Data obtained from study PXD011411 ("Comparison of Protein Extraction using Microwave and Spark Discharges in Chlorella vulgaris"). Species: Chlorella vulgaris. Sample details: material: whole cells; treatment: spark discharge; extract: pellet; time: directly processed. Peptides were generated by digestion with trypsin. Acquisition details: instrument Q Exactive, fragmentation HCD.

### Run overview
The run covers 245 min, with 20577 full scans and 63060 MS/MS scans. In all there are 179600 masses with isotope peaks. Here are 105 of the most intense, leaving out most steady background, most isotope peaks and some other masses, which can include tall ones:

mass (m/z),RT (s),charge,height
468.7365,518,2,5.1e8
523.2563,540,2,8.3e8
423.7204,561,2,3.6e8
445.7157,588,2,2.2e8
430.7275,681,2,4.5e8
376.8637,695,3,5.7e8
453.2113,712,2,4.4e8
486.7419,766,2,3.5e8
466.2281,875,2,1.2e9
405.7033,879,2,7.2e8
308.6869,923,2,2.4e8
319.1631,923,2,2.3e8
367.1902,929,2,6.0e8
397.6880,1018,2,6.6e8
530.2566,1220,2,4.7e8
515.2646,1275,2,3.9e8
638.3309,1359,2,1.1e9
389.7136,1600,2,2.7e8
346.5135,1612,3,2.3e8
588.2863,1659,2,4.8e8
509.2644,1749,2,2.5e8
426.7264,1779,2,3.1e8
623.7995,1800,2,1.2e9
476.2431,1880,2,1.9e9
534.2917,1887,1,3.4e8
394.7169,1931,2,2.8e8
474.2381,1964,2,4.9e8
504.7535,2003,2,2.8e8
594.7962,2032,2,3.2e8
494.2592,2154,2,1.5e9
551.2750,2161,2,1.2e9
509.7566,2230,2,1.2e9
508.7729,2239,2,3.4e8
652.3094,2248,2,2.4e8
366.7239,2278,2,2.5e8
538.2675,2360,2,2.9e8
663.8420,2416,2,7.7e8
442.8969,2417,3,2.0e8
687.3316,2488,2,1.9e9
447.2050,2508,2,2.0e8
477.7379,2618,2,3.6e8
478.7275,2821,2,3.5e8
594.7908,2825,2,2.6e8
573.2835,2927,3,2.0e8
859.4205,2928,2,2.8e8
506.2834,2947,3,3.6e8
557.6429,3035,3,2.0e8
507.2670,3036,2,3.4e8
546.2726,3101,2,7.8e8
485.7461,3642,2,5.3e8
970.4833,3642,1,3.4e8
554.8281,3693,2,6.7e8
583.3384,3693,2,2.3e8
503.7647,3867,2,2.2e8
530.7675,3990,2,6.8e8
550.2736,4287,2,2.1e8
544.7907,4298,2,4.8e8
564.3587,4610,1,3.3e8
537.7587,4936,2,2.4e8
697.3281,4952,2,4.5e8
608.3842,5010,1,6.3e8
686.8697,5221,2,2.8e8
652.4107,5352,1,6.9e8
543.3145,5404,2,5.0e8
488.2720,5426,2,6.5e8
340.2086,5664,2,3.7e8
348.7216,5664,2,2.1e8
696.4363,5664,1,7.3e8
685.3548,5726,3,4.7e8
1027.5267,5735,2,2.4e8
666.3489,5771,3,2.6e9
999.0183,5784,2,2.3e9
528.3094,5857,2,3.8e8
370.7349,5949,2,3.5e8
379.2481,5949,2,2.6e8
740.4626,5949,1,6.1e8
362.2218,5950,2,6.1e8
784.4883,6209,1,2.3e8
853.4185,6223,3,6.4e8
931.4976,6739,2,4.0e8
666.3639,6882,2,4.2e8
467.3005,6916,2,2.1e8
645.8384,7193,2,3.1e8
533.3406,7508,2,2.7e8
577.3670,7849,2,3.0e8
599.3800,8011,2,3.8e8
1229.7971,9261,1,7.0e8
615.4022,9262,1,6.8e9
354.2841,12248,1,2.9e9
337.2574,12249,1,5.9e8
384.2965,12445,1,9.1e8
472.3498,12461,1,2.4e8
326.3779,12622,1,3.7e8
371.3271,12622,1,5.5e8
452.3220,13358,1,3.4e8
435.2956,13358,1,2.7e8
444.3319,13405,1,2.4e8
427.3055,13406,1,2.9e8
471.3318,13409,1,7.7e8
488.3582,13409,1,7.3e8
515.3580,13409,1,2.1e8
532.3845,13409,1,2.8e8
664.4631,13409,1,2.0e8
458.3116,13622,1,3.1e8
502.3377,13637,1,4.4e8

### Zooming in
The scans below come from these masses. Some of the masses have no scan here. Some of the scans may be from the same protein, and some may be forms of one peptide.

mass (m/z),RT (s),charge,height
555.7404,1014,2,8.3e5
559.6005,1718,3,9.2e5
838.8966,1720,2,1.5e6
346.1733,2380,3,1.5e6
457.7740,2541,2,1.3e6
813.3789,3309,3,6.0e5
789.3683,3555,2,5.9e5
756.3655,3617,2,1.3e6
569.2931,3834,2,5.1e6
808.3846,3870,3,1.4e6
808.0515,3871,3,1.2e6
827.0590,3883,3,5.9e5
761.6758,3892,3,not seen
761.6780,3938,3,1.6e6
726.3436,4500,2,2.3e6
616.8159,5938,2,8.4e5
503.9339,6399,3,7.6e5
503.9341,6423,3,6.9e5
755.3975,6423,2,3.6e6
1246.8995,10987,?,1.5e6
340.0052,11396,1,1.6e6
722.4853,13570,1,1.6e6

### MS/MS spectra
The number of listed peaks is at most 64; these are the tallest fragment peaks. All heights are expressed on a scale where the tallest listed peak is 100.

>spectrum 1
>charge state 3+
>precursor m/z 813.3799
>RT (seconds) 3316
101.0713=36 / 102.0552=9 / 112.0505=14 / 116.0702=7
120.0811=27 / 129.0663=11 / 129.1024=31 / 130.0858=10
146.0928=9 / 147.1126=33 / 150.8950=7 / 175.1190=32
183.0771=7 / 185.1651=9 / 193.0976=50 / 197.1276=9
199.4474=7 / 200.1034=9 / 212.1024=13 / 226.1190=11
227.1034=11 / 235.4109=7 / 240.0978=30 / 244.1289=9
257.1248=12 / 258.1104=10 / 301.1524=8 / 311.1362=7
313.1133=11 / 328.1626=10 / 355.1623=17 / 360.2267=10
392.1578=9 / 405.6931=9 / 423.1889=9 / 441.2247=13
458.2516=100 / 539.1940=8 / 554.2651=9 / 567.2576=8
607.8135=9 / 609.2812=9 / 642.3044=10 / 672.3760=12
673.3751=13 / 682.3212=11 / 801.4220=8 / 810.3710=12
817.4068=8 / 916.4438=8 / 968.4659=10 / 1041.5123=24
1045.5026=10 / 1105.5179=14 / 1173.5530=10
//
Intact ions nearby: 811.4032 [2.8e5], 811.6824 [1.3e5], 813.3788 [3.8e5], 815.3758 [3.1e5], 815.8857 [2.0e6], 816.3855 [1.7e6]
Ion assignments:
- y1, 175.1190
- y5, 672.3760
- y6, 801.4220
- y7, 916.4438
- y8, 1045.5026
- y9, 1173.5530
- b5, 554.2651
- b6, 682.3212
- b7, 810.3710
- y3-H2O, 458.2516
- y10-H2O 2+, 642.3044
- immonium Q, 101.0713
- immonium E, 102.0552
Ranked matches:
1. APEQQQQQQAQQEDEPVW(ox)VR: 40%
2. none of these: 60%

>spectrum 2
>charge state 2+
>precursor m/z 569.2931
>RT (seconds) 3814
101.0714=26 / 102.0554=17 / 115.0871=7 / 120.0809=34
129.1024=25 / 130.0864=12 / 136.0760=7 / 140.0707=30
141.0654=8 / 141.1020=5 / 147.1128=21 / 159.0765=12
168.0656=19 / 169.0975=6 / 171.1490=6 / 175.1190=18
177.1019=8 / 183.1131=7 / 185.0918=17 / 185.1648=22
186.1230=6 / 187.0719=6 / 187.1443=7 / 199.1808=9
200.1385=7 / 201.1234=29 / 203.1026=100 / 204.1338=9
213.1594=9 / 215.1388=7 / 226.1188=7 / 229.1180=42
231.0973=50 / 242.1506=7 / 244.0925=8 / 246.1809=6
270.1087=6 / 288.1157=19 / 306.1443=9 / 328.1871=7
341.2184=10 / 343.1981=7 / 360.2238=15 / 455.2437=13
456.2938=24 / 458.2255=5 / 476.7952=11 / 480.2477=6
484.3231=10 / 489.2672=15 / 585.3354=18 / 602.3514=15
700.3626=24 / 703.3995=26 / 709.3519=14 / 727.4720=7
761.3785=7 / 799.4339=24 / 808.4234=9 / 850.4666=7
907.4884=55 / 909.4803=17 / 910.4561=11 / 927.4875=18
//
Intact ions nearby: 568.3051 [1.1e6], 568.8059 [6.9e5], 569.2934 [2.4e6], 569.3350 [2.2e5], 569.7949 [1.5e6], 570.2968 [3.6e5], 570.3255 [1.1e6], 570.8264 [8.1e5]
Ion assignments:
- y1, 147.1128
- y2, 246.1809
- y3, 360.2238
- y4, 489.2672
- y5, 602.3514
- y6, 703.3995
- y7, 850.4666
- y8, 907.4884
- b2, 231.0973
- b3, 288.1157
- y1-H2O, 129.1024
- y1-NH3, 130.0864
- y3-NH3, 343.1981
- b3-H2O, 270.1087
- a2, 203.1026
- int GFT, 306.1443
- int TLEN, 458.2255
- immonium E, 102.0554
- immonium F, 120.0809
Ranked matches:
1. TEGFTLENVK: 99%

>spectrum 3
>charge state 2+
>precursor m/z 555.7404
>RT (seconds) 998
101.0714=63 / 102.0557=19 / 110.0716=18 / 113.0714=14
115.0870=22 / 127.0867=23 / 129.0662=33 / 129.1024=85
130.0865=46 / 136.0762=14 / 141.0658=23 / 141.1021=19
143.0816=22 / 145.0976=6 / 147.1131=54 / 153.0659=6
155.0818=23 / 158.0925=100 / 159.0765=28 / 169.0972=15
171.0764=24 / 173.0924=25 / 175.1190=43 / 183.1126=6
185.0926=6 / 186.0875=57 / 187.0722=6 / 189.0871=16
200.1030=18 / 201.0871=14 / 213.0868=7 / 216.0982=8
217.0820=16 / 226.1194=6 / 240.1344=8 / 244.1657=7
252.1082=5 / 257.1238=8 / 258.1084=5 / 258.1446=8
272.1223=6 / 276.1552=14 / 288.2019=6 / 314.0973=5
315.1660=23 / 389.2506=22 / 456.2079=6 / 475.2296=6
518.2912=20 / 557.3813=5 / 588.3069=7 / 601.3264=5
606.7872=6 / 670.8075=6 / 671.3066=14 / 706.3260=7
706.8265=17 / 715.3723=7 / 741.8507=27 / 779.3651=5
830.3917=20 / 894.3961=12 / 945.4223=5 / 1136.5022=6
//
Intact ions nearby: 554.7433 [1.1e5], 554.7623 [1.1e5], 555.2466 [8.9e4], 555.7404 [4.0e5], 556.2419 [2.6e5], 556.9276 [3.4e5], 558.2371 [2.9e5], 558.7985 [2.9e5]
Ion assignments:
- y1, 175.1190
- y2, 288.2019
- y3, 389.2506
- y4, 518.2912
- y6, 779.3651
- y7, 894.3961
- b2, 217.0820
- y1-NH3, 158.0925
- y5-CH4SO, 601.3264
- y6-CH4SO, 715.3723
- y8-CH4SO, 945.4223
- b3-H2O, 314.0973
- a2, 189.0871
- immonium E, 102.0557
Ranked matches:
1. TDDNM(ox)ETIR: 99%

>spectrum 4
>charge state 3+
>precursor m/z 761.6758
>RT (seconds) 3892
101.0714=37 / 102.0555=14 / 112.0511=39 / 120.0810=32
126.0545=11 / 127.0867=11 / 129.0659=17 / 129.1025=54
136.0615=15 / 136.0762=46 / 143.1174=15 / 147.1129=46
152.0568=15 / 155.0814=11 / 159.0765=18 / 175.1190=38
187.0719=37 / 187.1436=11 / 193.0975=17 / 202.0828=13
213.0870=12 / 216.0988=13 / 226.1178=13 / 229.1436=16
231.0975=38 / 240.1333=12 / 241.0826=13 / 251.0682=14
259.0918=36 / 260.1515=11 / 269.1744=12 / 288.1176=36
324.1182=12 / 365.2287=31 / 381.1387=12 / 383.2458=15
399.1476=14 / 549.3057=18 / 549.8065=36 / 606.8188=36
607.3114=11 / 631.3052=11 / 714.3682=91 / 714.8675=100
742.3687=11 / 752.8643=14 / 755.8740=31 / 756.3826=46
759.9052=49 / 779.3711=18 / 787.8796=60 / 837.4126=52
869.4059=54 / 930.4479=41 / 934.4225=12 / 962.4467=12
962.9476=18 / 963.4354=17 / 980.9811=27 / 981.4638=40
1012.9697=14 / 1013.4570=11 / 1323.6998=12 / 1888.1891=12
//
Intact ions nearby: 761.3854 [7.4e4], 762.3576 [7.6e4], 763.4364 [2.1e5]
Ion assignments:
- y1, 175.1190
- y9 2+, 549.3057
- y10 2+, 606.8188
- y12 2+, 714.3682
- y13 2+, 787.8796
- y14 2+, 869.4059
- y16 2+, 962.4467
- y17 2+, 1012.9697
- b2, 259.0918
- y13-NH3 2+, 779.3711
- y14-CH4SO 2+, 837.4126
- y16-CH4SO 2+, 930.4479
- b2-H2O, 241.0826
- b4-H2O, 399.1476
- a1, 102.0555
- a2, 231.0975
- int ETG, 288.1176
- immonium Q, 101.0714
- immonium Y, 136.0762
- y12 2+ 13C, 714.8675
- y16 2+ 13C, 962.9476
Ranked matches:
1. EETGEYM(ox)SQDEINEIRPAR: 90%

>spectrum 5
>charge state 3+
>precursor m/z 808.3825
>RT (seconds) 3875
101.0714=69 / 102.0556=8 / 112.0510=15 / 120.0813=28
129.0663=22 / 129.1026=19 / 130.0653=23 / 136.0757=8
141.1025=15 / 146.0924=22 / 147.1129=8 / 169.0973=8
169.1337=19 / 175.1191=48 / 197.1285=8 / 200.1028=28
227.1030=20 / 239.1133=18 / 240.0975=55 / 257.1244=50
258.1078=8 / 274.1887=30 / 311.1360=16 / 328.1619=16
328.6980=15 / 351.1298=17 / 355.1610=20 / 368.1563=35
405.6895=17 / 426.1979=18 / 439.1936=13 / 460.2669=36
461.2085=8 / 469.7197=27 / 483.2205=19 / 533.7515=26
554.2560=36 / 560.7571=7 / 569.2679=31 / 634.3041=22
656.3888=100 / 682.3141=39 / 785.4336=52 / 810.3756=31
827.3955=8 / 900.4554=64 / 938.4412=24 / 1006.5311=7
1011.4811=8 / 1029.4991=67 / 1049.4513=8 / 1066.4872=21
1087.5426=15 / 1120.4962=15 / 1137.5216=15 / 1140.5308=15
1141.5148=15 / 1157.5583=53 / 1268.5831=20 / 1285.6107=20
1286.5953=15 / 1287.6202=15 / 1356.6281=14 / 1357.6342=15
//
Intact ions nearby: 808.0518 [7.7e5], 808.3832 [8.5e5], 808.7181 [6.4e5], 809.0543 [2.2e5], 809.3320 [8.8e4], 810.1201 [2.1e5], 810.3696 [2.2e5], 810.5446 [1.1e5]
Ion assignments:
- y1, 175.1191
- y2, 274.1887
- y3, 460.2669
- y5, 656.3888
- y5 2+, 328.6980
- y6, 785.4336
- y7, 900.4554
- y8, 1029.4991
- y9, 1157.5583
- y10, 1285.6107
- b2, 169.0973
- b4, 426.1979
- b5, 554.2560
- b6, 682.3141
- b7, 810.3756
- b8, 938.4412
- b9, 1066.4872
- b10, 1137.5216
- y8-H2O, 1011.4811
- y9-NH3, 1140.5308
- y10-NH3, 1268.5831
- y10-H2O 2+, 634.3041
- b9-NH3, 1049.4513
- b10-NH3, 1120.4962
- a2, 141.1025
- int PV-CO, 169.1337
- int PV, 197.1285
- int QA, 200.1028
- int PE, 227.1030
- int EQ-H2O, 240.0975
- int QQ, 257.1244
- int EQ, 258.1078
- int QQA, 328.1619
- int PEQ, 355.1610
- int PEQQ, 483.2205
- immonium Q, 101.0714
- immonium E, 102.0556
Ranked matches:
1. APEQQQQQQAQQEDEPVWVR at M+1: 90%
2. APEQQQQQQAQ(deam)QEDEPVWVR: 10%
A deamidated peptide is hard to tell from a heavier isotope of the unmodified one.

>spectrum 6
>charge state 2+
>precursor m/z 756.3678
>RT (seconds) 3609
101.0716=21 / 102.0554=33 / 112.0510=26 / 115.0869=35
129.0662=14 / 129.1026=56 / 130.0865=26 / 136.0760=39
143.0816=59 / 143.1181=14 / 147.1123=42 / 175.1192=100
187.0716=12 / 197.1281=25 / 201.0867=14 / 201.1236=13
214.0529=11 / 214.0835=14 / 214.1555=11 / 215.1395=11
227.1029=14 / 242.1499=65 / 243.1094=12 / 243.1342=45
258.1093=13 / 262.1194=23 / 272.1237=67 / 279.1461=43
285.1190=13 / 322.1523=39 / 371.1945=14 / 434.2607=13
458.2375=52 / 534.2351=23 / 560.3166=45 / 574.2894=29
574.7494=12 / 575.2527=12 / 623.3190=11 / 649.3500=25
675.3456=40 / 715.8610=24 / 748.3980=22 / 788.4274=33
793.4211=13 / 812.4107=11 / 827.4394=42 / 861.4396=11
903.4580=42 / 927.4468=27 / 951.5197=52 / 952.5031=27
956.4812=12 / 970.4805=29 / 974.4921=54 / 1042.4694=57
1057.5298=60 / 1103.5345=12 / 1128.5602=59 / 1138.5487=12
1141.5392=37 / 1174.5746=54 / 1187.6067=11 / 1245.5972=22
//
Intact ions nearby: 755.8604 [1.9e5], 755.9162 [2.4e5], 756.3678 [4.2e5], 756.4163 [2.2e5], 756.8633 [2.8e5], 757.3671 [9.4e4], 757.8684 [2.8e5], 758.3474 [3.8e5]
Ion assignments:
- y1, 147.1123
- y4, 434.2607
- y6, 649.3500
- y7, 812.4107
- y8, 927.4468
- y9, 1042.4694
- y10, 1141.5392
- b2, 129.0662
- b3, 242.1499
- b4, 371.1945
- y1-H2O, 129.1026
- y1-NH3, 130.0865
- a2, 101.0716
- a3, 214.1555
- immonium E, 102.0554
- immonium Y, 136.0760
Ranked matches:
1. GAIEVDDYSQTSVK: 99%

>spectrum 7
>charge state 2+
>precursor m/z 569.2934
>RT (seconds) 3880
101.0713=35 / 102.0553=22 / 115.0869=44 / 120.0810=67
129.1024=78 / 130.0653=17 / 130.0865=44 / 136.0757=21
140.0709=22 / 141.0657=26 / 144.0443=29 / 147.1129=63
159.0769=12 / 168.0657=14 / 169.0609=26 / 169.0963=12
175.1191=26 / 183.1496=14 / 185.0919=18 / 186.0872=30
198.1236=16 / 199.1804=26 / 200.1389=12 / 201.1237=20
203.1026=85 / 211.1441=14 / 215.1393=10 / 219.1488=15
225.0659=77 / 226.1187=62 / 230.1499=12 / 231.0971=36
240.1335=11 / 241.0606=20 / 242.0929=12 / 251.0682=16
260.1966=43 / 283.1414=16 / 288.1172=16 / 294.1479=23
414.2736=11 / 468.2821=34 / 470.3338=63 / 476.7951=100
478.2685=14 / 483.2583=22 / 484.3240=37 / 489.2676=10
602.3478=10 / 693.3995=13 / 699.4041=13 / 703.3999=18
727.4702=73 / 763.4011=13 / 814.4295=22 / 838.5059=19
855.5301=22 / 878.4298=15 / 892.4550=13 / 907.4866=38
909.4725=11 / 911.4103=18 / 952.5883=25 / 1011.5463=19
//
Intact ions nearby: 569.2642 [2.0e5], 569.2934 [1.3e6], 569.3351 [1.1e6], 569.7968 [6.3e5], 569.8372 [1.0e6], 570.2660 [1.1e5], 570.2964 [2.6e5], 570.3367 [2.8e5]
The same precursor as scan 2. Recurring here: scan 2's b2, b3, y1, y4, y5, y6 and y8.
Ion assignments:
- y1, 147.1129
- y4, 489.2676
- y5, 602.3478
- y6, 703.3999
- y8, 907.4866
- b2, 231.0971
- b3, 288.1172
- y1-H2O, 129.1024
- y1-NH3, 130.0865
- a2, 203.1026
- immonium E, 102.0553
- immonium F, 120.0810
Ranked matches:
1. TEGFTLENVK: 99%

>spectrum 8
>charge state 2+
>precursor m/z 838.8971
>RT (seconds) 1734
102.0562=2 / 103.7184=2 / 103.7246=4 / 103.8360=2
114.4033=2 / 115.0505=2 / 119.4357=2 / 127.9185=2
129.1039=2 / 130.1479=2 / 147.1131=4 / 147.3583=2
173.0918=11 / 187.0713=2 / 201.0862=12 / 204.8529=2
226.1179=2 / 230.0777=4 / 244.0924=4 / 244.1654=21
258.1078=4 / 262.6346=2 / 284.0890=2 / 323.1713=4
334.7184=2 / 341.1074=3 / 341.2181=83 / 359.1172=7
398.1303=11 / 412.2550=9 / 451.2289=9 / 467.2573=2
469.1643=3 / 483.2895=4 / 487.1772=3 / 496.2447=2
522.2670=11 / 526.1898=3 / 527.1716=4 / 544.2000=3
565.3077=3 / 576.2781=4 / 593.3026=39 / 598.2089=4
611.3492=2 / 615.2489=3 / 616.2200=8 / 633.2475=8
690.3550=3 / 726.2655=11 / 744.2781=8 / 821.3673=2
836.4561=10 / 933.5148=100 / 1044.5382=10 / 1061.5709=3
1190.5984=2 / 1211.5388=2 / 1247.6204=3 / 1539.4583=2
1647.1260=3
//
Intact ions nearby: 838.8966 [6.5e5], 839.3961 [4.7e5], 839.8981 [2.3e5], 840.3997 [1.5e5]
Ion assignments:
- y1, 147.1131
- y2, 244.1654
- y3, 341.2181
- y4, 412.2550
- y5, 483.2895
- y6, 611.3492
- y8, 836.4561
- y9, 933.5148
- y9 2+, 467.2573
- y10, 1061.5709
- y12, 1247.6204
- b2, 201.0862
- b3, 258.1078
- b6, 487.1772
- b7, 616.2200
- b8, 744.2781
- y10-NH3, 1044.5382
- b6-H2O, 469.1643
- b7-H2O, 598.2089
- b8-H2O, 726.2655
- a2, 173.0918
- int GG, 115.0505
- int EG, 187.0713
- int QP, 226.1179
- int GDG, 230.0777
- int GGE, 244.0924
- int QPP, 323.1713
- int EGDG, 359.1172
- int QPPQ, 451.2289
- int PPQQA, 522.2670
- int PPQQAA, 593.3026
- immonium E, 102.0562
Ranked matches:
1. AEGDGGEQPPQQAAPPK: 99%

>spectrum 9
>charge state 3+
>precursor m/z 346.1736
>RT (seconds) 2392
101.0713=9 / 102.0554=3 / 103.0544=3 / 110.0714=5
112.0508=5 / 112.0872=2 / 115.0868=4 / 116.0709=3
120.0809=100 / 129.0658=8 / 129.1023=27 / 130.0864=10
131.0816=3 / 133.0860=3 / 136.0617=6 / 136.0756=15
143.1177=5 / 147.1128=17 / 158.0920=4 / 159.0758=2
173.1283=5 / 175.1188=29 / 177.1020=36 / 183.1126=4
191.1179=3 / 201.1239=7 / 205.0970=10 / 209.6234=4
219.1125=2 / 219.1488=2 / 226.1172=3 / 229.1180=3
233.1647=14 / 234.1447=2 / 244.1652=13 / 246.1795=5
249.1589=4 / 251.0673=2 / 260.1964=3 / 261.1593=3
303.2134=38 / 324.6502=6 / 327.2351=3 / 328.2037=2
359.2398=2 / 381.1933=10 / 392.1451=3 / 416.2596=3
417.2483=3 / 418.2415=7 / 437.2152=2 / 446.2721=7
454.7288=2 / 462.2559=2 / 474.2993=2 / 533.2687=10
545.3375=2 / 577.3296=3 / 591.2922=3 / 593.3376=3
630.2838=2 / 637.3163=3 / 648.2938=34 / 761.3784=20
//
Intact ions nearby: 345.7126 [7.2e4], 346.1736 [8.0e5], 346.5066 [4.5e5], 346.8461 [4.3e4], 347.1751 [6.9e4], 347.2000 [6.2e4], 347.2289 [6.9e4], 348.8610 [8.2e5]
Ion assignments:
- y1, 175.1188
- y2, 303.2134
- y3, 418.2415
- y3 2+, 209.6234
- y4, 533.2687
- y5, 648.2938
- y5 2+, 324.6502
- y6, 761.3784
- y6 2+, 381.1933
- y7 2+, 454.7288
- b2, 129.0658
- y1-NH3, 158.0920
- y5-H2O, 630.2838
- a2, 101.0713
- int GF-CO, 177.1020
- int LD-CO, 201.1239
- int GF, 205.0970
- int LD, 229.1180
- int FL-CO, 233.1647
- int FL, 261.1593
- immonium R-NH3, 112.0872
- immonium F, 120.0809
Ranked matches:
1. AGFLDDDKR: 99%

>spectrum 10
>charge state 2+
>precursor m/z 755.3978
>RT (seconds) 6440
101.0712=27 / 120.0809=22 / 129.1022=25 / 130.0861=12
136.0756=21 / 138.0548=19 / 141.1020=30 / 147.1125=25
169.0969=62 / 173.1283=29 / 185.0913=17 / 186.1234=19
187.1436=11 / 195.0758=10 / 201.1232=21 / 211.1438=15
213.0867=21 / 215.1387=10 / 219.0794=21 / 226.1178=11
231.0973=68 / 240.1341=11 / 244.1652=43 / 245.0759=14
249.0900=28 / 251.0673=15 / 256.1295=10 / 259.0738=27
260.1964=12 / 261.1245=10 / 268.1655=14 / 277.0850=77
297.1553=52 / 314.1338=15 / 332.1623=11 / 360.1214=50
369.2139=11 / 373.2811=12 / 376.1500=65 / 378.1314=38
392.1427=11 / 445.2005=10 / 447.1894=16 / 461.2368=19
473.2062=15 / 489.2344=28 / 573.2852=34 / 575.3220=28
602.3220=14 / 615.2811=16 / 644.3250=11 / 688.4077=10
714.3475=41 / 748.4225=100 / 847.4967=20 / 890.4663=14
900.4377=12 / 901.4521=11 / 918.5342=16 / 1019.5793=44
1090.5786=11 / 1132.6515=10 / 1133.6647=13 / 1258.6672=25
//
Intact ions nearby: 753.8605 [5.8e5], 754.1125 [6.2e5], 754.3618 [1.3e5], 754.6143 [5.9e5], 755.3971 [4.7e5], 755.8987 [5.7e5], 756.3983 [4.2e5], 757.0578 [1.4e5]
Ion assignments:
- y1, 147.1125
- y2, 260.1964
- y3, 373.2811
- y6, 748.4225
- y7, 847.4967
- y8, 918.5342
- y9, 1019.5793
- y10, 1132.6515
- b2, 277.0850
- b3, 378.1314
- y1-H2O, 129.1022
- y1-NH3, 130.0861
- b2-CH4SO, 213.0867
- b2-H2O, 259.0738
- b3-CH4SO, 314.1338
- b3-H2O, 360.1214
- b4-H2O, 473.2062
- a2, 249.0900
- int AVP, 268.1655
- int TAVP, 369.2139
- int PYD, 376.1500
- int PYDI, 489.2344
- int PYDIL, 602.3220
- immonium Y, 136.0756
- y10 13C, 1133.6647
Ranked matches:
1. M(ox)ETITAVPYDILK: 99%

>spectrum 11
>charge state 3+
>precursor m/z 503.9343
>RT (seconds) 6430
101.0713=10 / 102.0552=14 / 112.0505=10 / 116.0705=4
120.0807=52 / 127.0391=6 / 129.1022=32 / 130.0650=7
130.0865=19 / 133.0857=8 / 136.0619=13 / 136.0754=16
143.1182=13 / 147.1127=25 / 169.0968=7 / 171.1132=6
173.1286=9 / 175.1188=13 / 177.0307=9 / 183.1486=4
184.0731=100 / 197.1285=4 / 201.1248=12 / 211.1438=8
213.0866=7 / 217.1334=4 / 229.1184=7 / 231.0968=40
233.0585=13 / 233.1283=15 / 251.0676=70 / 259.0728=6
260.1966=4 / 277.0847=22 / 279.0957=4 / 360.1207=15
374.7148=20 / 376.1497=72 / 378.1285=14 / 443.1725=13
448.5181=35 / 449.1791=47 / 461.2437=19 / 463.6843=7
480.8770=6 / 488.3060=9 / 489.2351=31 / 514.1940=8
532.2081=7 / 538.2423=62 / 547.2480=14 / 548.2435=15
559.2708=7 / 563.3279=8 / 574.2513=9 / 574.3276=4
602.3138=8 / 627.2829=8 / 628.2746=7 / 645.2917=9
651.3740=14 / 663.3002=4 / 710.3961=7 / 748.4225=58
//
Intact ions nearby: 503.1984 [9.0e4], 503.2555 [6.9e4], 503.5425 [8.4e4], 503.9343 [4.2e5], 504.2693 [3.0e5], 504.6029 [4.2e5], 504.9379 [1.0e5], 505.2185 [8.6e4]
Same neutral mass as scan 10, in a different charge state and at about the same time. Recurring here: scan 10's b2, b3, y1, y2 and y6.
Ion assignments:
- y1, 147.1127
- y2, 260.1966
- y4, 488.3060
- y5, 651.3740
- y6, 748.4225
- y6 2+, 374.7148
- b2, 277.0847
- b3, 378.1285
- b6, 663.3002
- y1-H2O, 129.1022
- y1-NH3, 130.0865
- b2-CH4SO, 213.0866
- b2-H2O, 259.0728
- b3-H2O, 360.1207
- b5-H2O, 574.2513
- b6-H2O, 645.2917
- int PYD, 376.1497
- int PYDI, 489.2351
- int PYDIL, 602.3138
- immonium E, 102.0552
- immonium Y, 136.0754
Ranked matches:
1. M(ox)ETITAVPYDILK: 99%

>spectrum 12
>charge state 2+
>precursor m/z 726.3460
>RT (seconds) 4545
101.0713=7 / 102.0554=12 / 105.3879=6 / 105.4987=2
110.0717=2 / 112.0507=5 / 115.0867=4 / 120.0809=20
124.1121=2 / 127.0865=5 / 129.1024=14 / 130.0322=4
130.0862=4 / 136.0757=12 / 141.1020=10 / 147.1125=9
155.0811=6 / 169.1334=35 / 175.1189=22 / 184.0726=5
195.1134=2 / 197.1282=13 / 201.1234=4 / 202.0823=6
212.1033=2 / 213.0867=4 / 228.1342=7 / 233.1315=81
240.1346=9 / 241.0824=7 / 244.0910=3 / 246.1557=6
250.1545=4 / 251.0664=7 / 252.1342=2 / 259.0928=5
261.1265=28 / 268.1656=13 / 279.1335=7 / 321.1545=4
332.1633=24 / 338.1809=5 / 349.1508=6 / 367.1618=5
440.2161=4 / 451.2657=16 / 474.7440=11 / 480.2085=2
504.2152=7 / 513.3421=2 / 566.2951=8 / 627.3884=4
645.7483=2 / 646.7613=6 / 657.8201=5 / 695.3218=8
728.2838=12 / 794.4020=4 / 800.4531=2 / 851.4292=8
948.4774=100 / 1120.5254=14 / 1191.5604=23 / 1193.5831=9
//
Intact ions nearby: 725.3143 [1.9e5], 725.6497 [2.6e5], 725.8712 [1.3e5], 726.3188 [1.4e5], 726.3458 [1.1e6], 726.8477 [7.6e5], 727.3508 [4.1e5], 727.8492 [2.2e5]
Ion assignments:
- y1, 175.1189
- y2, 338.1809
- y3, 451.2657
- y4, 566.2951
- y6, 794.4020
- y7, 851.4292
- y8, 948.4774
- y8 2+, 474.7440
- y10, 1120.5254
- y11, 1191.5604
- b2, 261.1265
- b3, 332.1633
- b5, 504.2152
- y2-NH3, 321.1545
- b2-CH4SO, 197.1282
- b3-CH4SO, 268.1656
- b5-CH4SO, 440.2161
- a2, 233.1315
- int PG-CO, 127.0865
- int PG, 155.0811
- int DP, 213.0867
- int AGD, 244.0910
- immonium E, 102.0554
- immonium Y, 136.0757
Ranked matches:
1. M(ox)IAGDPGVEDIYR: 99%

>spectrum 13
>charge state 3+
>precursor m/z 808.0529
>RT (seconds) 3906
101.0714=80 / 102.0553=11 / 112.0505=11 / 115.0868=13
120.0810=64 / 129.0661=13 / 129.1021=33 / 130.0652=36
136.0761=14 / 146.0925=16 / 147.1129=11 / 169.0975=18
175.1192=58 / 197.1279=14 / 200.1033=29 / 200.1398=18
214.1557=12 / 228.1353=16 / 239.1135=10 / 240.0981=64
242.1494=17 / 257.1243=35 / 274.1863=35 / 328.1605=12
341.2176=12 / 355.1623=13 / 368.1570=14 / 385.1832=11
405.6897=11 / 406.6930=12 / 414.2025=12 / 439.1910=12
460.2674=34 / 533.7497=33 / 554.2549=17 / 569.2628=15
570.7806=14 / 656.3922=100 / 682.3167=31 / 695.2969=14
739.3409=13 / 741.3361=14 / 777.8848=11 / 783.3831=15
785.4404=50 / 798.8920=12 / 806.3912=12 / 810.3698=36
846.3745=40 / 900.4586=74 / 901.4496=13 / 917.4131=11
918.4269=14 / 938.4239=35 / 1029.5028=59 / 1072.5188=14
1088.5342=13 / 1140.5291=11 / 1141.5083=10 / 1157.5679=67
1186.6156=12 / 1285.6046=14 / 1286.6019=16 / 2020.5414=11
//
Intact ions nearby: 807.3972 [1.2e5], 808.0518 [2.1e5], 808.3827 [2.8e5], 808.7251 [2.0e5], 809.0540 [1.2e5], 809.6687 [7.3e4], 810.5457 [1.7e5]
Ion assignments:
- y1, 175.1192
- y2, 274.1863
- y3, 460.2674
- y5, 656.3922
- y6, 785.4404
- y7, 900.4586
- y8, 1029.5028
- y9, 1157.5679
- y10, 1285.6046
- b2, 169.0975
- b5, 554.2549
- b6, 682.3167
- b7, 810.3698
- b8, 938.4239
- y9-NH3, 1140.5291
- y9-NH3 2+, 570.7806
- int PV, 197.1279
- int QA, 200.1033
- int QQ, 257.1243
- int QQA, 328.1605
- int PEQ, 355.1623
- int QQQ, 385.1832
- int PEQQQQ, 739.3409
- immonium Q, 101.0714
- immonium E, 102.0553
- y10 13C, 1286.6019
Ranked matches:
1. APEQQQQQQAQQEDEPVWVR: 99%

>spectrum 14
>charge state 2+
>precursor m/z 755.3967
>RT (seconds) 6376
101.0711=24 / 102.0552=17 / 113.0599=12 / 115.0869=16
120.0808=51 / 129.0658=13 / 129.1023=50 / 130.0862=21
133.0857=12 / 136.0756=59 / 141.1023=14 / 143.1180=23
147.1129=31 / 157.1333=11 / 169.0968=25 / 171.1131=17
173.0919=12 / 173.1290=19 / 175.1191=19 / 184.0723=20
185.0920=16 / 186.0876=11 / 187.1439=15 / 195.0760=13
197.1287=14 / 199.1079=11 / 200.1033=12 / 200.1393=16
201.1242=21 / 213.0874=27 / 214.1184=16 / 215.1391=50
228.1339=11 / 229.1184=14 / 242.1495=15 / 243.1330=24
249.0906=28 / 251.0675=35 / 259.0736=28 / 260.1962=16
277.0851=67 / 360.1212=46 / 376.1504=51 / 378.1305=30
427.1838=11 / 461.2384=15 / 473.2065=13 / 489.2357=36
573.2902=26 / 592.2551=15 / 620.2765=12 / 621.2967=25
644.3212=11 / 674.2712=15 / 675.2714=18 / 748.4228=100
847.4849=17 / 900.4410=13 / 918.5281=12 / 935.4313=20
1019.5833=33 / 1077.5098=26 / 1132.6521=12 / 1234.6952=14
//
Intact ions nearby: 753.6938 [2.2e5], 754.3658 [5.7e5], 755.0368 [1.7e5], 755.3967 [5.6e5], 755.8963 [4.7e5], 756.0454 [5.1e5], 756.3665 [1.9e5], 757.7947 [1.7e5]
The same precursor as scan 10. Shared peaks include that scan's b3, y1, y2, y6, y7, y8, y9 and y10.
Ion assignments:
- y1, 147.1129
- y2, 260.1962
- y6, 748.4228
- y7, 847.4849
- y8, 918.5281
- y9, 1019.5833
- y10, 1132.6521
- b2, 277.0851
- b3, 378.1305
- b5, 592.2551
- y1-H2O, 129.1023
- y1-NH3, 130.0862
- b2-CH4SO, 213.0874
- b2-H2O, 259.0736
- b3-H2O, 360.1212
- b4-H2O, 473.2065
- a2, 249.0906
- int PYD, 376.1504
- int PYDI, 489.2357
- immonium E, 102.0552
- immonium Y, 136.0756
Ranked matches:
1. M(ox)ETITAVPYDILK: 99%

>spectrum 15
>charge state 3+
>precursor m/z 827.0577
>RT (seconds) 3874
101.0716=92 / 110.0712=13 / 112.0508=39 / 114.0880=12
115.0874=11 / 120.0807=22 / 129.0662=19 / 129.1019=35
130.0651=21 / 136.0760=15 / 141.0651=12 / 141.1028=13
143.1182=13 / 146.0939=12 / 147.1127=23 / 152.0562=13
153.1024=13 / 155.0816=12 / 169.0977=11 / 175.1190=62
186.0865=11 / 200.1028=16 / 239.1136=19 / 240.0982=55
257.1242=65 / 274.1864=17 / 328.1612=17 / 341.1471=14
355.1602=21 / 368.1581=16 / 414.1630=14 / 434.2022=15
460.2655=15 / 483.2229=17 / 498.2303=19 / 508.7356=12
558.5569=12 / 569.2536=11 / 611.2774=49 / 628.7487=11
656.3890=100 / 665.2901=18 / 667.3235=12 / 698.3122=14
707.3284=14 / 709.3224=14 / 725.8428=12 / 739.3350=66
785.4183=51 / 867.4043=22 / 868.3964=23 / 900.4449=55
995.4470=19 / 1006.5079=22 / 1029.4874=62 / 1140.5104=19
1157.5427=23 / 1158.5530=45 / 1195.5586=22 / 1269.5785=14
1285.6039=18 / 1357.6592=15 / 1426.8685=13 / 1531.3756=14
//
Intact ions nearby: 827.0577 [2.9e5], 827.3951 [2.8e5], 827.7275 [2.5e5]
Against scan 13, the neutral mass is about 57.01 Da heavier. Shared peaks include scan 13's y1, y2, y3, y5, y7, y8, y9 and y10. Shifted by that mass: that scan's b5 to 611.2774, b6 to 739.3350, b7 to 867.4043, b8 to 995.4470.
Ion assignments:
- y1, 175.1190
- y2, 274.1864
- y3, 460.2655
- y5, 656.3890
- y6, 785.4183
- y7, 900.4449
- y8, 1029.4874
- y9, 1157.5427
- y10, 1285.6039
- b1, 129.0662
- b3, 355.1602
- b4, 483.2229
- b5, 611.2774
- b6, 739.3350
- b7, 867.4043
- b8, 995.4470
- y9-NH3, 1140.5104
- a1, 101.0716
- int QA, 200.1028
- int QQ, 257.1242
- int QQA, 328.1612
Ranked matches:
1. (cam)-APEQQQQQQAQQEDEPVWVR: 60%
2. APE(cam)QQQQQQAQQEDEPVWVR: 10%
3. none of these: 30%
The peaks do not settle the modification site.

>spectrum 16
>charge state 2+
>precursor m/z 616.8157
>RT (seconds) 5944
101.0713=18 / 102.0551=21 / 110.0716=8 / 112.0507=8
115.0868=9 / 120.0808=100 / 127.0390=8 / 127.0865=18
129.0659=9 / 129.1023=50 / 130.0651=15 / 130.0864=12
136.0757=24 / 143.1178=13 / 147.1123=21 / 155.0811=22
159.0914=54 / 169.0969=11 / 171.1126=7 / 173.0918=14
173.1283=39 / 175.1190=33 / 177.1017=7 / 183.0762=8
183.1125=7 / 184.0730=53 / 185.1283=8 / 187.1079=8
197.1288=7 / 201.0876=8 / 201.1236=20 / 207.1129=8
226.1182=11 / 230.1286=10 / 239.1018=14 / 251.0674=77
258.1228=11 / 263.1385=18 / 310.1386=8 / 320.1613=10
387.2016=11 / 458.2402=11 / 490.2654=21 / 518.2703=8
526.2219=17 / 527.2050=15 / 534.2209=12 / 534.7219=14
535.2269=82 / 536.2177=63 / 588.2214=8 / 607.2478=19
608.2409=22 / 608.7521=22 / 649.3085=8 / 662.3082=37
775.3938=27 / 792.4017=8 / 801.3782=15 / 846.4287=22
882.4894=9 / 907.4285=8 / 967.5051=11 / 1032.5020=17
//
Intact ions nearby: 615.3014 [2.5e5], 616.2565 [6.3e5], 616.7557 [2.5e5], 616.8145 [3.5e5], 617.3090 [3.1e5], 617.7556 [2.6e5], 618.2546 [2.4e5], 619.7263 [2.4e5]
Ion assignments:
- y1, 175.1190
- y4, 490.2654
- y6, 662.3082
- y7, 775.3938
- y8, 846.4287
- y9, 1032.5020
- b2, 201.1236
- b3, 387.2016
- b4, 458.2402
- b2-H2O, 183.1125
- a2, 173.1283
- immonium W, 159.0914
Ranked matches:
1. SIWAIGDVTDR: 99%

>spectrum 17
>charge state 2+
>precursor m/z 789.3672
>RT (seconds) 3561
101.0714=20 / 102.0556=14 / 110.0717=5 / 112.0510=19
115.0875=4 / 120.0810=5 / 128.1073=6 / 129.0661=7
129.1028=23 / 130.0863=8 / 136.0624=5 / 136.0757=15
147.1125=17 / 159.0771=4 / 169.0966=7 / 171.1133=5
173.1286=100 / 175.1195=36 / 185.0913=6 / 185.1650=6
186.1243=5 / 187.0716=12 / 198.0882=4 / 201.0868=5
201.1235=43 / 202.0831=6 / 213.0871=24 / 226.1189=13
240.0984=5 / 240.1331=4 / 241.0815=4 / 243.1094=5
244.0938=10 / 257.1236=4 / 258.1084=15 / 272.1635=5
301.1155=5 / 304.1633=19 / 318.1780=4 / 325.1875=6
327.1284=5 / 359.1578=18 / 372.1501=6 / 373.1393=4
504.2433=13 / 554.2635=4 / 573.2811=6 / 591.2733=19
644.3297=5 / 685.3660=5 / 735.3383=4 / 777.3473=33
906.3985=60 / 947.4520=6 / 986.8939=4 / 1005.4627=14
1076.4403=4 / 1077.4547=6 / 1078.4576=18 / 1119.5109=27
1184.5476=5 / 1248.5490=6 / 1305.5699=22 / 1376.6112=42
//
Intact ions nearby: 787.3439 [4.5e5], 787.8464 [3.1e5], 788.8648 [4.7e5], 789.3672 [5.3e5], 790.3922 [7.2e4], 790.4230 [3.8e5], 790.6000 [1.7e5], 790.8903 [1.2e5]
Ion assignments:
- y1, 175.1195
- y2, 304.1633
- y4, 504.2433
- y5, 591.2733
- y6, 777.3473
- y7, 906.3985
- y8, 1005.4627
- y9, 1119.5109
- y10, 1248.5490
- y11, 1305.5699
- y12, 1376.6112
- b2, 201.1235
- b3, 272.1635
- b6-H2O, 554.2635
- a2, 173.1286
- int AG-CO, 101.0714
- int AG, 129.0661
- int SA, 159.0771
- int VA, 171.1133
- int GE, 187.0716
- int AE, 201.0868
- int AGE-H2O, 240.0984
- int EN, 244.0938
- int AGE, 258.1084
- int GEN, 301.1155
- int AGEN, 372.1501
- immonium E, 102.0556
Ranked matches:
1. TVAGENVEWSAEER at M+1: 99%

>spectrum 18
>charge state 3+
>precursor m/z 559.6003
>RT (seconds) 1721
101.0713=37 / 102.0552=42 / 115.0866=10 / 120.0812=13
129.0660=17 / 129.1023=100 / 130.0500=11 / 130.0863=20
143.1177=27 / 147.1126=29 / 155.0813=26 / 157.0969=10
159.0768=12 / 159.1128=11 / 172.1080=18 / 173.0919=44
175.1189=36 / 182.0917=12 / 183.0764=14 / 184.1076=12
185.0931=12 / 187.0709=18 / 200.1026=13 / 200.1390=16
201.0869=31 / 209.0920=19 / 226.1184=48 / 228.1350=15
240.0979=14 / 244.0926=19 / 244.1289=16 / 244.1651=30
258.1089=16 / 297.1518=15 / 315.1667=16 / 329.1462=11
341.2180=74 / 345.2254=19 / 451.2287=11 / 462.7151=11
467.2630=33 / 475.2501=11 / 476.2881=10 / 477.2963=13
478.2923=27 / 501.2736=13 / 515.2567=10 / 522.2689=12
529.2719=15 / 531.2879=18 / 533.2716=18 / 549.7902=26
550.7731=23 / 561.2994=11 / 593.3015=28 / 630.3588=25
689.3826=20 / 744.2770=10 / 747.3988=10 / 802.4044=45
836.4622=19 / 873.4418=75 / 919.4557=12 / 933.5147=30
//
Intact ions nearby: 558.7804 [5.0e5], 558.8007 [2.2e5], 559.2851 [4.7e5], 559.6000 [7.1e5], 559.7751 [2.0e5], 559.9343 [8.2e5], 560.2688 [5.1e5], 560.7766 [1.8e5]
The same neutral mass as scan 8, in a different charge state and at about the same time. Recurring here: scan 8's b3, b8, y1, y2, y3, y8, y9 and y9 2+.
Ion assignments:
- y1, 147.1126
- y2, 244.1651
- y3, 341.2180
- y8, 836.4622
- y9, 933.5147
- y9 2+, 467.2630
- y10 2+, 531.2879
- b2, 201.0869
- b3, 258.1089
- b8, 744.2770
- y1-H2O, 129.1023
- y1-NH3, 130.0863
- b2-H2O, 183.0764
- b3-H2O, 240.0979
- a2, 173.0919
- int GGE, 244.0926
- int QPPQ, 451.2287
- int PPQQA, 522.2689
- int PPQQAA, 593.3015
- immonium Q, 101.0713
- immonium E, 102.0552
Ranked matches:
1. AEGDGGEQPPQQAAPPK: 99%
Apparently also in the isolation window: DKAGDVADVAR, charge 2, m/z 558.78; its peaks: y1 175.1189, b2 244.1289, b3 315.1667, y3 345.2254, y6 630.3588, y8 802.4044, y9 873.4418

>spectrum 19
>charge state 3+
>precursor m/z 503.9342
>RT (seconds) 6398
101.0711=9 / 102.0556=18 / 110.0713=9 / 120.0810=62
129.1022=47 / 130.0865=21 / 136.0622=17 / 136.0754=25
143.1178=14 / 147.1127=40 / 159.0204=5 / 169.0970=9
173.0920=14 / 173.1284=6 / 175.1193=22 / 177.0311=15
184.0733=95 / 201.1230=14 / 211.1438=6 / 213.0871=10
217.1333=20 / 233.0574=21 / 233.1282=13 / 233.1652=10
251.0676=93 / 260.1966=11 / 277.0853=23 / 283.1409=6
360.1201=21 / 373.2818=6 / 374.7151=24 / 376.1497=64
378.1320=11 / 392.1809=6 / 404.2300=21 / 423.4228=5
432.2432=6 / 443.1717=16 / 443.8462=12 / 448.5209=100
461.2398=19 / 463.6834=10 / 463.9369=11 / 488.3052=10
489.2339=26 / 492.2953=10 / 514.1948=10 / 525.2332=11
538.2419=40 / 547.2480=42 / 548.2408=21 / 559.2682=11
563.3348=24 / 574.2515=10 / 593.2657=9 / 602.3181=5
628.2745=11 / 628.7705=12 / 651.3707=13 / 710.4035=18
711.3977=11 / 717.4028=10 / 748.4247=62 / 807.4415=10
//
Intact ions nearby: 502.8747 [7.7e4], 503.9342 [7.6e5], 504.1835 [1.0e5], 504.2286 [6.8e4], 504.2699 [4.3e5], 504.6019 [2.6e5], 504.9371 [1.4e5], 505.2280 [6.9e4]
Same neutral mass as scan 10, in a different charge state. Recurring here: scan 10's b2, b3, y1, y2, y3 and y6.
Ion assignments:
- y1, 147.1127
- y2, 260.1966
- y3, 373.2818
- y4, 488.3052
- y5, 651.3707
- y6, 748.4247
- y6 2+, 374.7151
- b2, 277.0853
- b3, 378.1320
- y1-H2O, 129.1022
- y1-NH3, 130.0865
- b2-CH4SO, 213.0871
- b3-H2O, 360.1201
- b5-H2O, 574.2515
- int PYD, 376.1497
- int YDI, 392.1809
- int PYDI, 489.2339
- int PYDIL, 602.3181
- immonium E, 102.0556
- immonium Y, 136.0754
Ranked matches:
1. M(ox)ETITAVPYDILK: 99%

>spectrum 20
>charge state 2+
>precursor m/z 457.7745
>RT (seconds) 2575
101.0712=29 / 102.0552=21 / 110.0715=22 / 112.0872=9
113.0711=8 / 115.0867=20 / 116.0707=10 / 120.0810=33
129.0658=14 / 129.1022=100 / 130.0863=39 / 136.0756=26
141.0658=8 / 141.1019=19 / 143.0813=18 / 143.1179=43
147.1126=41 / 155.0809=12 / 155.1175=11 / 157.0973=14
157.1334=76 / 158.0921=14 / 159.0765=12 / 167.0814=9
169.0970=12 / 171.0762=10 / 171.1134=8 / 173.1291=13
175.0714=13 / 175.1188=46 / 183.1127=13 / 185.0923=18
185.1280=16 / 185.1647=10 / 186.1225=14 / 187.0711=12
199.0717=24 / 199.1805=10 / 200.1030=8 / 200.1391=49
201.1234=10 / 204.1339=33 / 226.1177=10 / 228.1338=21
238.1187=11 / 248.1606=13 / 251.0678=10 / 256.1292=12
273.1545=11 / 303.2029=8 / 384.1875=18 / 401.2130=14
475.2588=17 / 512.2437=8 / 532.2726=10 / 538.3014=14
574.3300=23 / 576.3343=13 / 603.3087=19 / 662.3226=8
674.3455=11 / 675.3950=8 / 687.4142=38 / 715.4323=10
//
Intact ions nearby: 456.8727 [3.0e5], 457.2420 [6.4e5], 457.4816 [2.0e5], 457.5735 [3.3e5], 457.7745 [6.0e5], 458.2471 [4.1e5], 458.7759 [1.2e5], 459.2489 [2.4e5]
Ion assignments:
- y1, 175.1188
- y5, 475.2588
- y6, 574.3300
- y7, 687.4142
- b2, 228.1338
- y1-NH3, 158.0921
- a2, 200.1391
- immonium R-NH3, 112.0872
Ranked matches:
1. NILVATGAR: 70%
2. none of these: 30%

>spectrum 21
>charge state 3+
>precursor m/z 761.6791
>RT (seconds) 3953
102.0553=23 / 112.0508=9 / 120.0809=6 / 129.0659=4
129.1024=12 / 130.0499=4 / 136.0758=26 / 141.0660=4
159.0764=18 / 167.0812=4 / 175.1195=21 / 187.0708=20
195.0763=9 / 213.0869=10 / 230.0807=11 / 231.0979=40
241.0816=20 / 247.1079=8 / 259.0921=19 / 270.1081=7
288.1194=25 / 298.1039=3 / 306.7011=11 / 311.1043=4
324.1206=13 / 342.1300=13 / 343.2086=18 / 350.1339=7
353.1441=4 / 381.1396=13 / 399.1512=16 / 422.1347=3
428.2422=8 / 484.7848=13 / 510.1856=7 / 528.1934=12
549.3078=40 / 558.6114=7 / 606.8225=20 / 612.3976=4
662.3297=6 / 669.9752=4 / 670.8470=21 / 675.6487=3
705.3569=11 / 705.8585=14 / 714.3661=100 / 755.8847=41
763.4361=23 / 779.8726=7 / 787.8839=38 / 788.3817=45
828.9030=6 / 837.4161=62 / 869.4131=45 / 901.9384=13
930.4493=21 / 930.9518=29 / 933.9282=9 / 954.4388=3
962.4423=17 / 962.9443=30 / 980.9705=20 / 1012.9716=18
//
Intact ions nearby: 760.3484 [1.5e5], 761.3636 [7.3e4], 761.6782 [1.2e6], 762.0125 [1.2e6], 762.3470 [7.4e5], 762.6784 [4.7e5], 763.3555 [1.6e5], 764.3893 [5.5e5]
The same precursor as scan 4. Recurring here: that scan's y1, y9 2+, y10 2+, y12 2+, y13 2+, y14 2+, y16 2+ and y17 2+.
Ion assignments:
- y1, 175.1195
- y3, 343.2086
- y5, 612.3976
- y5 2+, 306.7011
- y7 2+, 428.2422
- y8 2+, 484.7848
- y9 2+, 549.3078
- y10 2+, 606.8225
- y11 2+, 670.8470
- y12 2+, 714.3661
- y13 2+, 787.8839
- y14 2+, 869.4131
- y15 2+, 933.9282
- y16 2+, 962.4423
- y17 2+, 1012.9716
- y17 3+, 675.6487
- b2, 259.0921
- y11-NH3 2+, 662.3297
- y12-H2O 2+, 705.3569
- y12-NH3 2+, 705.8585
- y13-CH4SO 2+, 755.8847
- y14-CH4SO 2+, 837.4161
- y15-CH4SO 2+, 901.9384
- y16-CH4SO 2+, 930.4493
- y17-CH4SO 2+, 980.9705
- b2-H2O, 241.0816
- b3-H2O, 342.1300
- b4-H2O, 399.1512
- b5-H2O, 528.1934
- a1, 102.0553
- a2, 231.0979
- int TG-H2O, 141.0660
- int TG, 159.0764
- int GE, 187.0708
- int ETG-H2O, 270.1081
- int ETG, 288.1194
- int YM(ox), 311.1043
- int GEY, 350.1339
- immonium Y, 136.0758
- y13 2+ 13C, 788.3817
- y16-CH4SO 2+ 13C, 930.9518
- y16 2+ 13C, 962.9443
Ranked matches:
1. EETGEYM(ox)SQDEINEIRPAR: 99%

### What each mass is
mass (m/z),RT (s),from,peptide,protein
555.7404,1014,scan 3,TDDNM(ox)ETIR,UMP-CMP kinase (A0A9D4TWA5)
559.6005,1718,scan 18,AEGDGGEQPPQQAAPPK,Uncharacterized protein (A0A9D4TT15)
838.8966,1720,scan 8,AEGDGGEQPPQQAAPPK,Uncharacterized protein (A0A9D4TT15)
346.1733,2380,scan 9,AGFLDDDKR,Formamidase (A0A9D4TVT2)
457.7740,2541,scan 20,NILVATGAR (uncertain),"Glutathione reductase (A0A9D4YUN0), if the peptide is right"
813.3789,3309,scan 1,APEQQQQQQAQQEDEPVW(ox)VR (only a guess),"Uncharacterized protein (A0A9D4TT15), if the peptide is right"
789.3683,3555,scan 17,TVAGENVEWSAEER at M+1,Formamidase (A0A9D4TVT2)
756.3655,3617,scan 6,GAIEVDDYSQTSVK,Glutathione reductase (A0A9D4YUN0)
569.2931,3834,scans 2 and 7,TEGFTLENVK,60S ribosomal protein L21 (A0A9D4TY56)
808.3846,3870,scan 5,APEQQQQQQAQQEDEPVWVR at M+1,Uncharacterized protein (A0A9D4TT15)
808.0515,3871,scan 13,APEQQQQQQAQQEDEPVWVR,Uncharacterized protein (A0A9D4TT15)
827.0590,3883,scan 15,(cam)-APEQQQQQQAQQEDEPVWVR (uncertain),"Uncharacterized protein (A0A9D4TT15), if the peptide is right"
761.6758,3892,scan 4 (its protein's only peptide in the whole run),EETGEYM(ox)SQDEINEIRPAR,Uncharacterized protein (A0A9D4TVU8) (rests on one peptide)
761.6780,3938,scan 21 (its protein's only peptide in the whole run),EETGEYM(ox)SQDEINEIRPAR,Uncharacterized protein (A0A9D4TVU8) (rests on one peptide)
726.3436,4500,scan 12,M(ox)IAGDPGVEDIYR,Formamidase (A0A9D4TVT2)
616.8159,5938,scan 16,SIWAIGDVTDR,Glutathione reductase (A0A9D4YUN0)
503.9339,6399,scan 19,M(ox)ETITAVPYDILK,60S ribosomal protein L21 (A0A9D4TY56)
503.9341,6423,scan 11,M(ox)ETITAVPYDILK,60S ribosomal protein L21 (A0A9D4TY56)
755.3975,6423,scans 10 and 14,M(ox)ETITAVPYDILK,60S ribosomal protein L21 (A0A9D4TY56)
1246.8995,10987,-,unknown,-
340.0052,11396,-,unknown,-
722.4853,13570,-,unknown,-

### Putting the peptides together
- Scans 2, 7, 10, 11, 14 and 19: 2 peptides of 60S ribosomal protein L21 (D9Q98_000418, A0A9D4TY56). These scans cover residues 138-160 of its 164 residues.
- Scans 5, 8, 13 and 18: 2 peptides of Uncharacterized protein (D9Q98_003559, A0A9D4TT15). These scans cover residues 46-82 of its 178 residues. Scans 1 and 15 may belong here too.
- Scans 6 and 16: 2 peptides of Glutathione reductase (D9Q98_007080, A0A9D4YUN0). These scans cover residues 377-401 of its 556 residues. Scan 20 may belong here too.
- Scans 9, 12 and 17: 3 peptides of Formamidase (D9Q98_002141, A0A9D4TVT2). These scans cover residues 88-100, 171-179 and 228-241 of its 481 residues.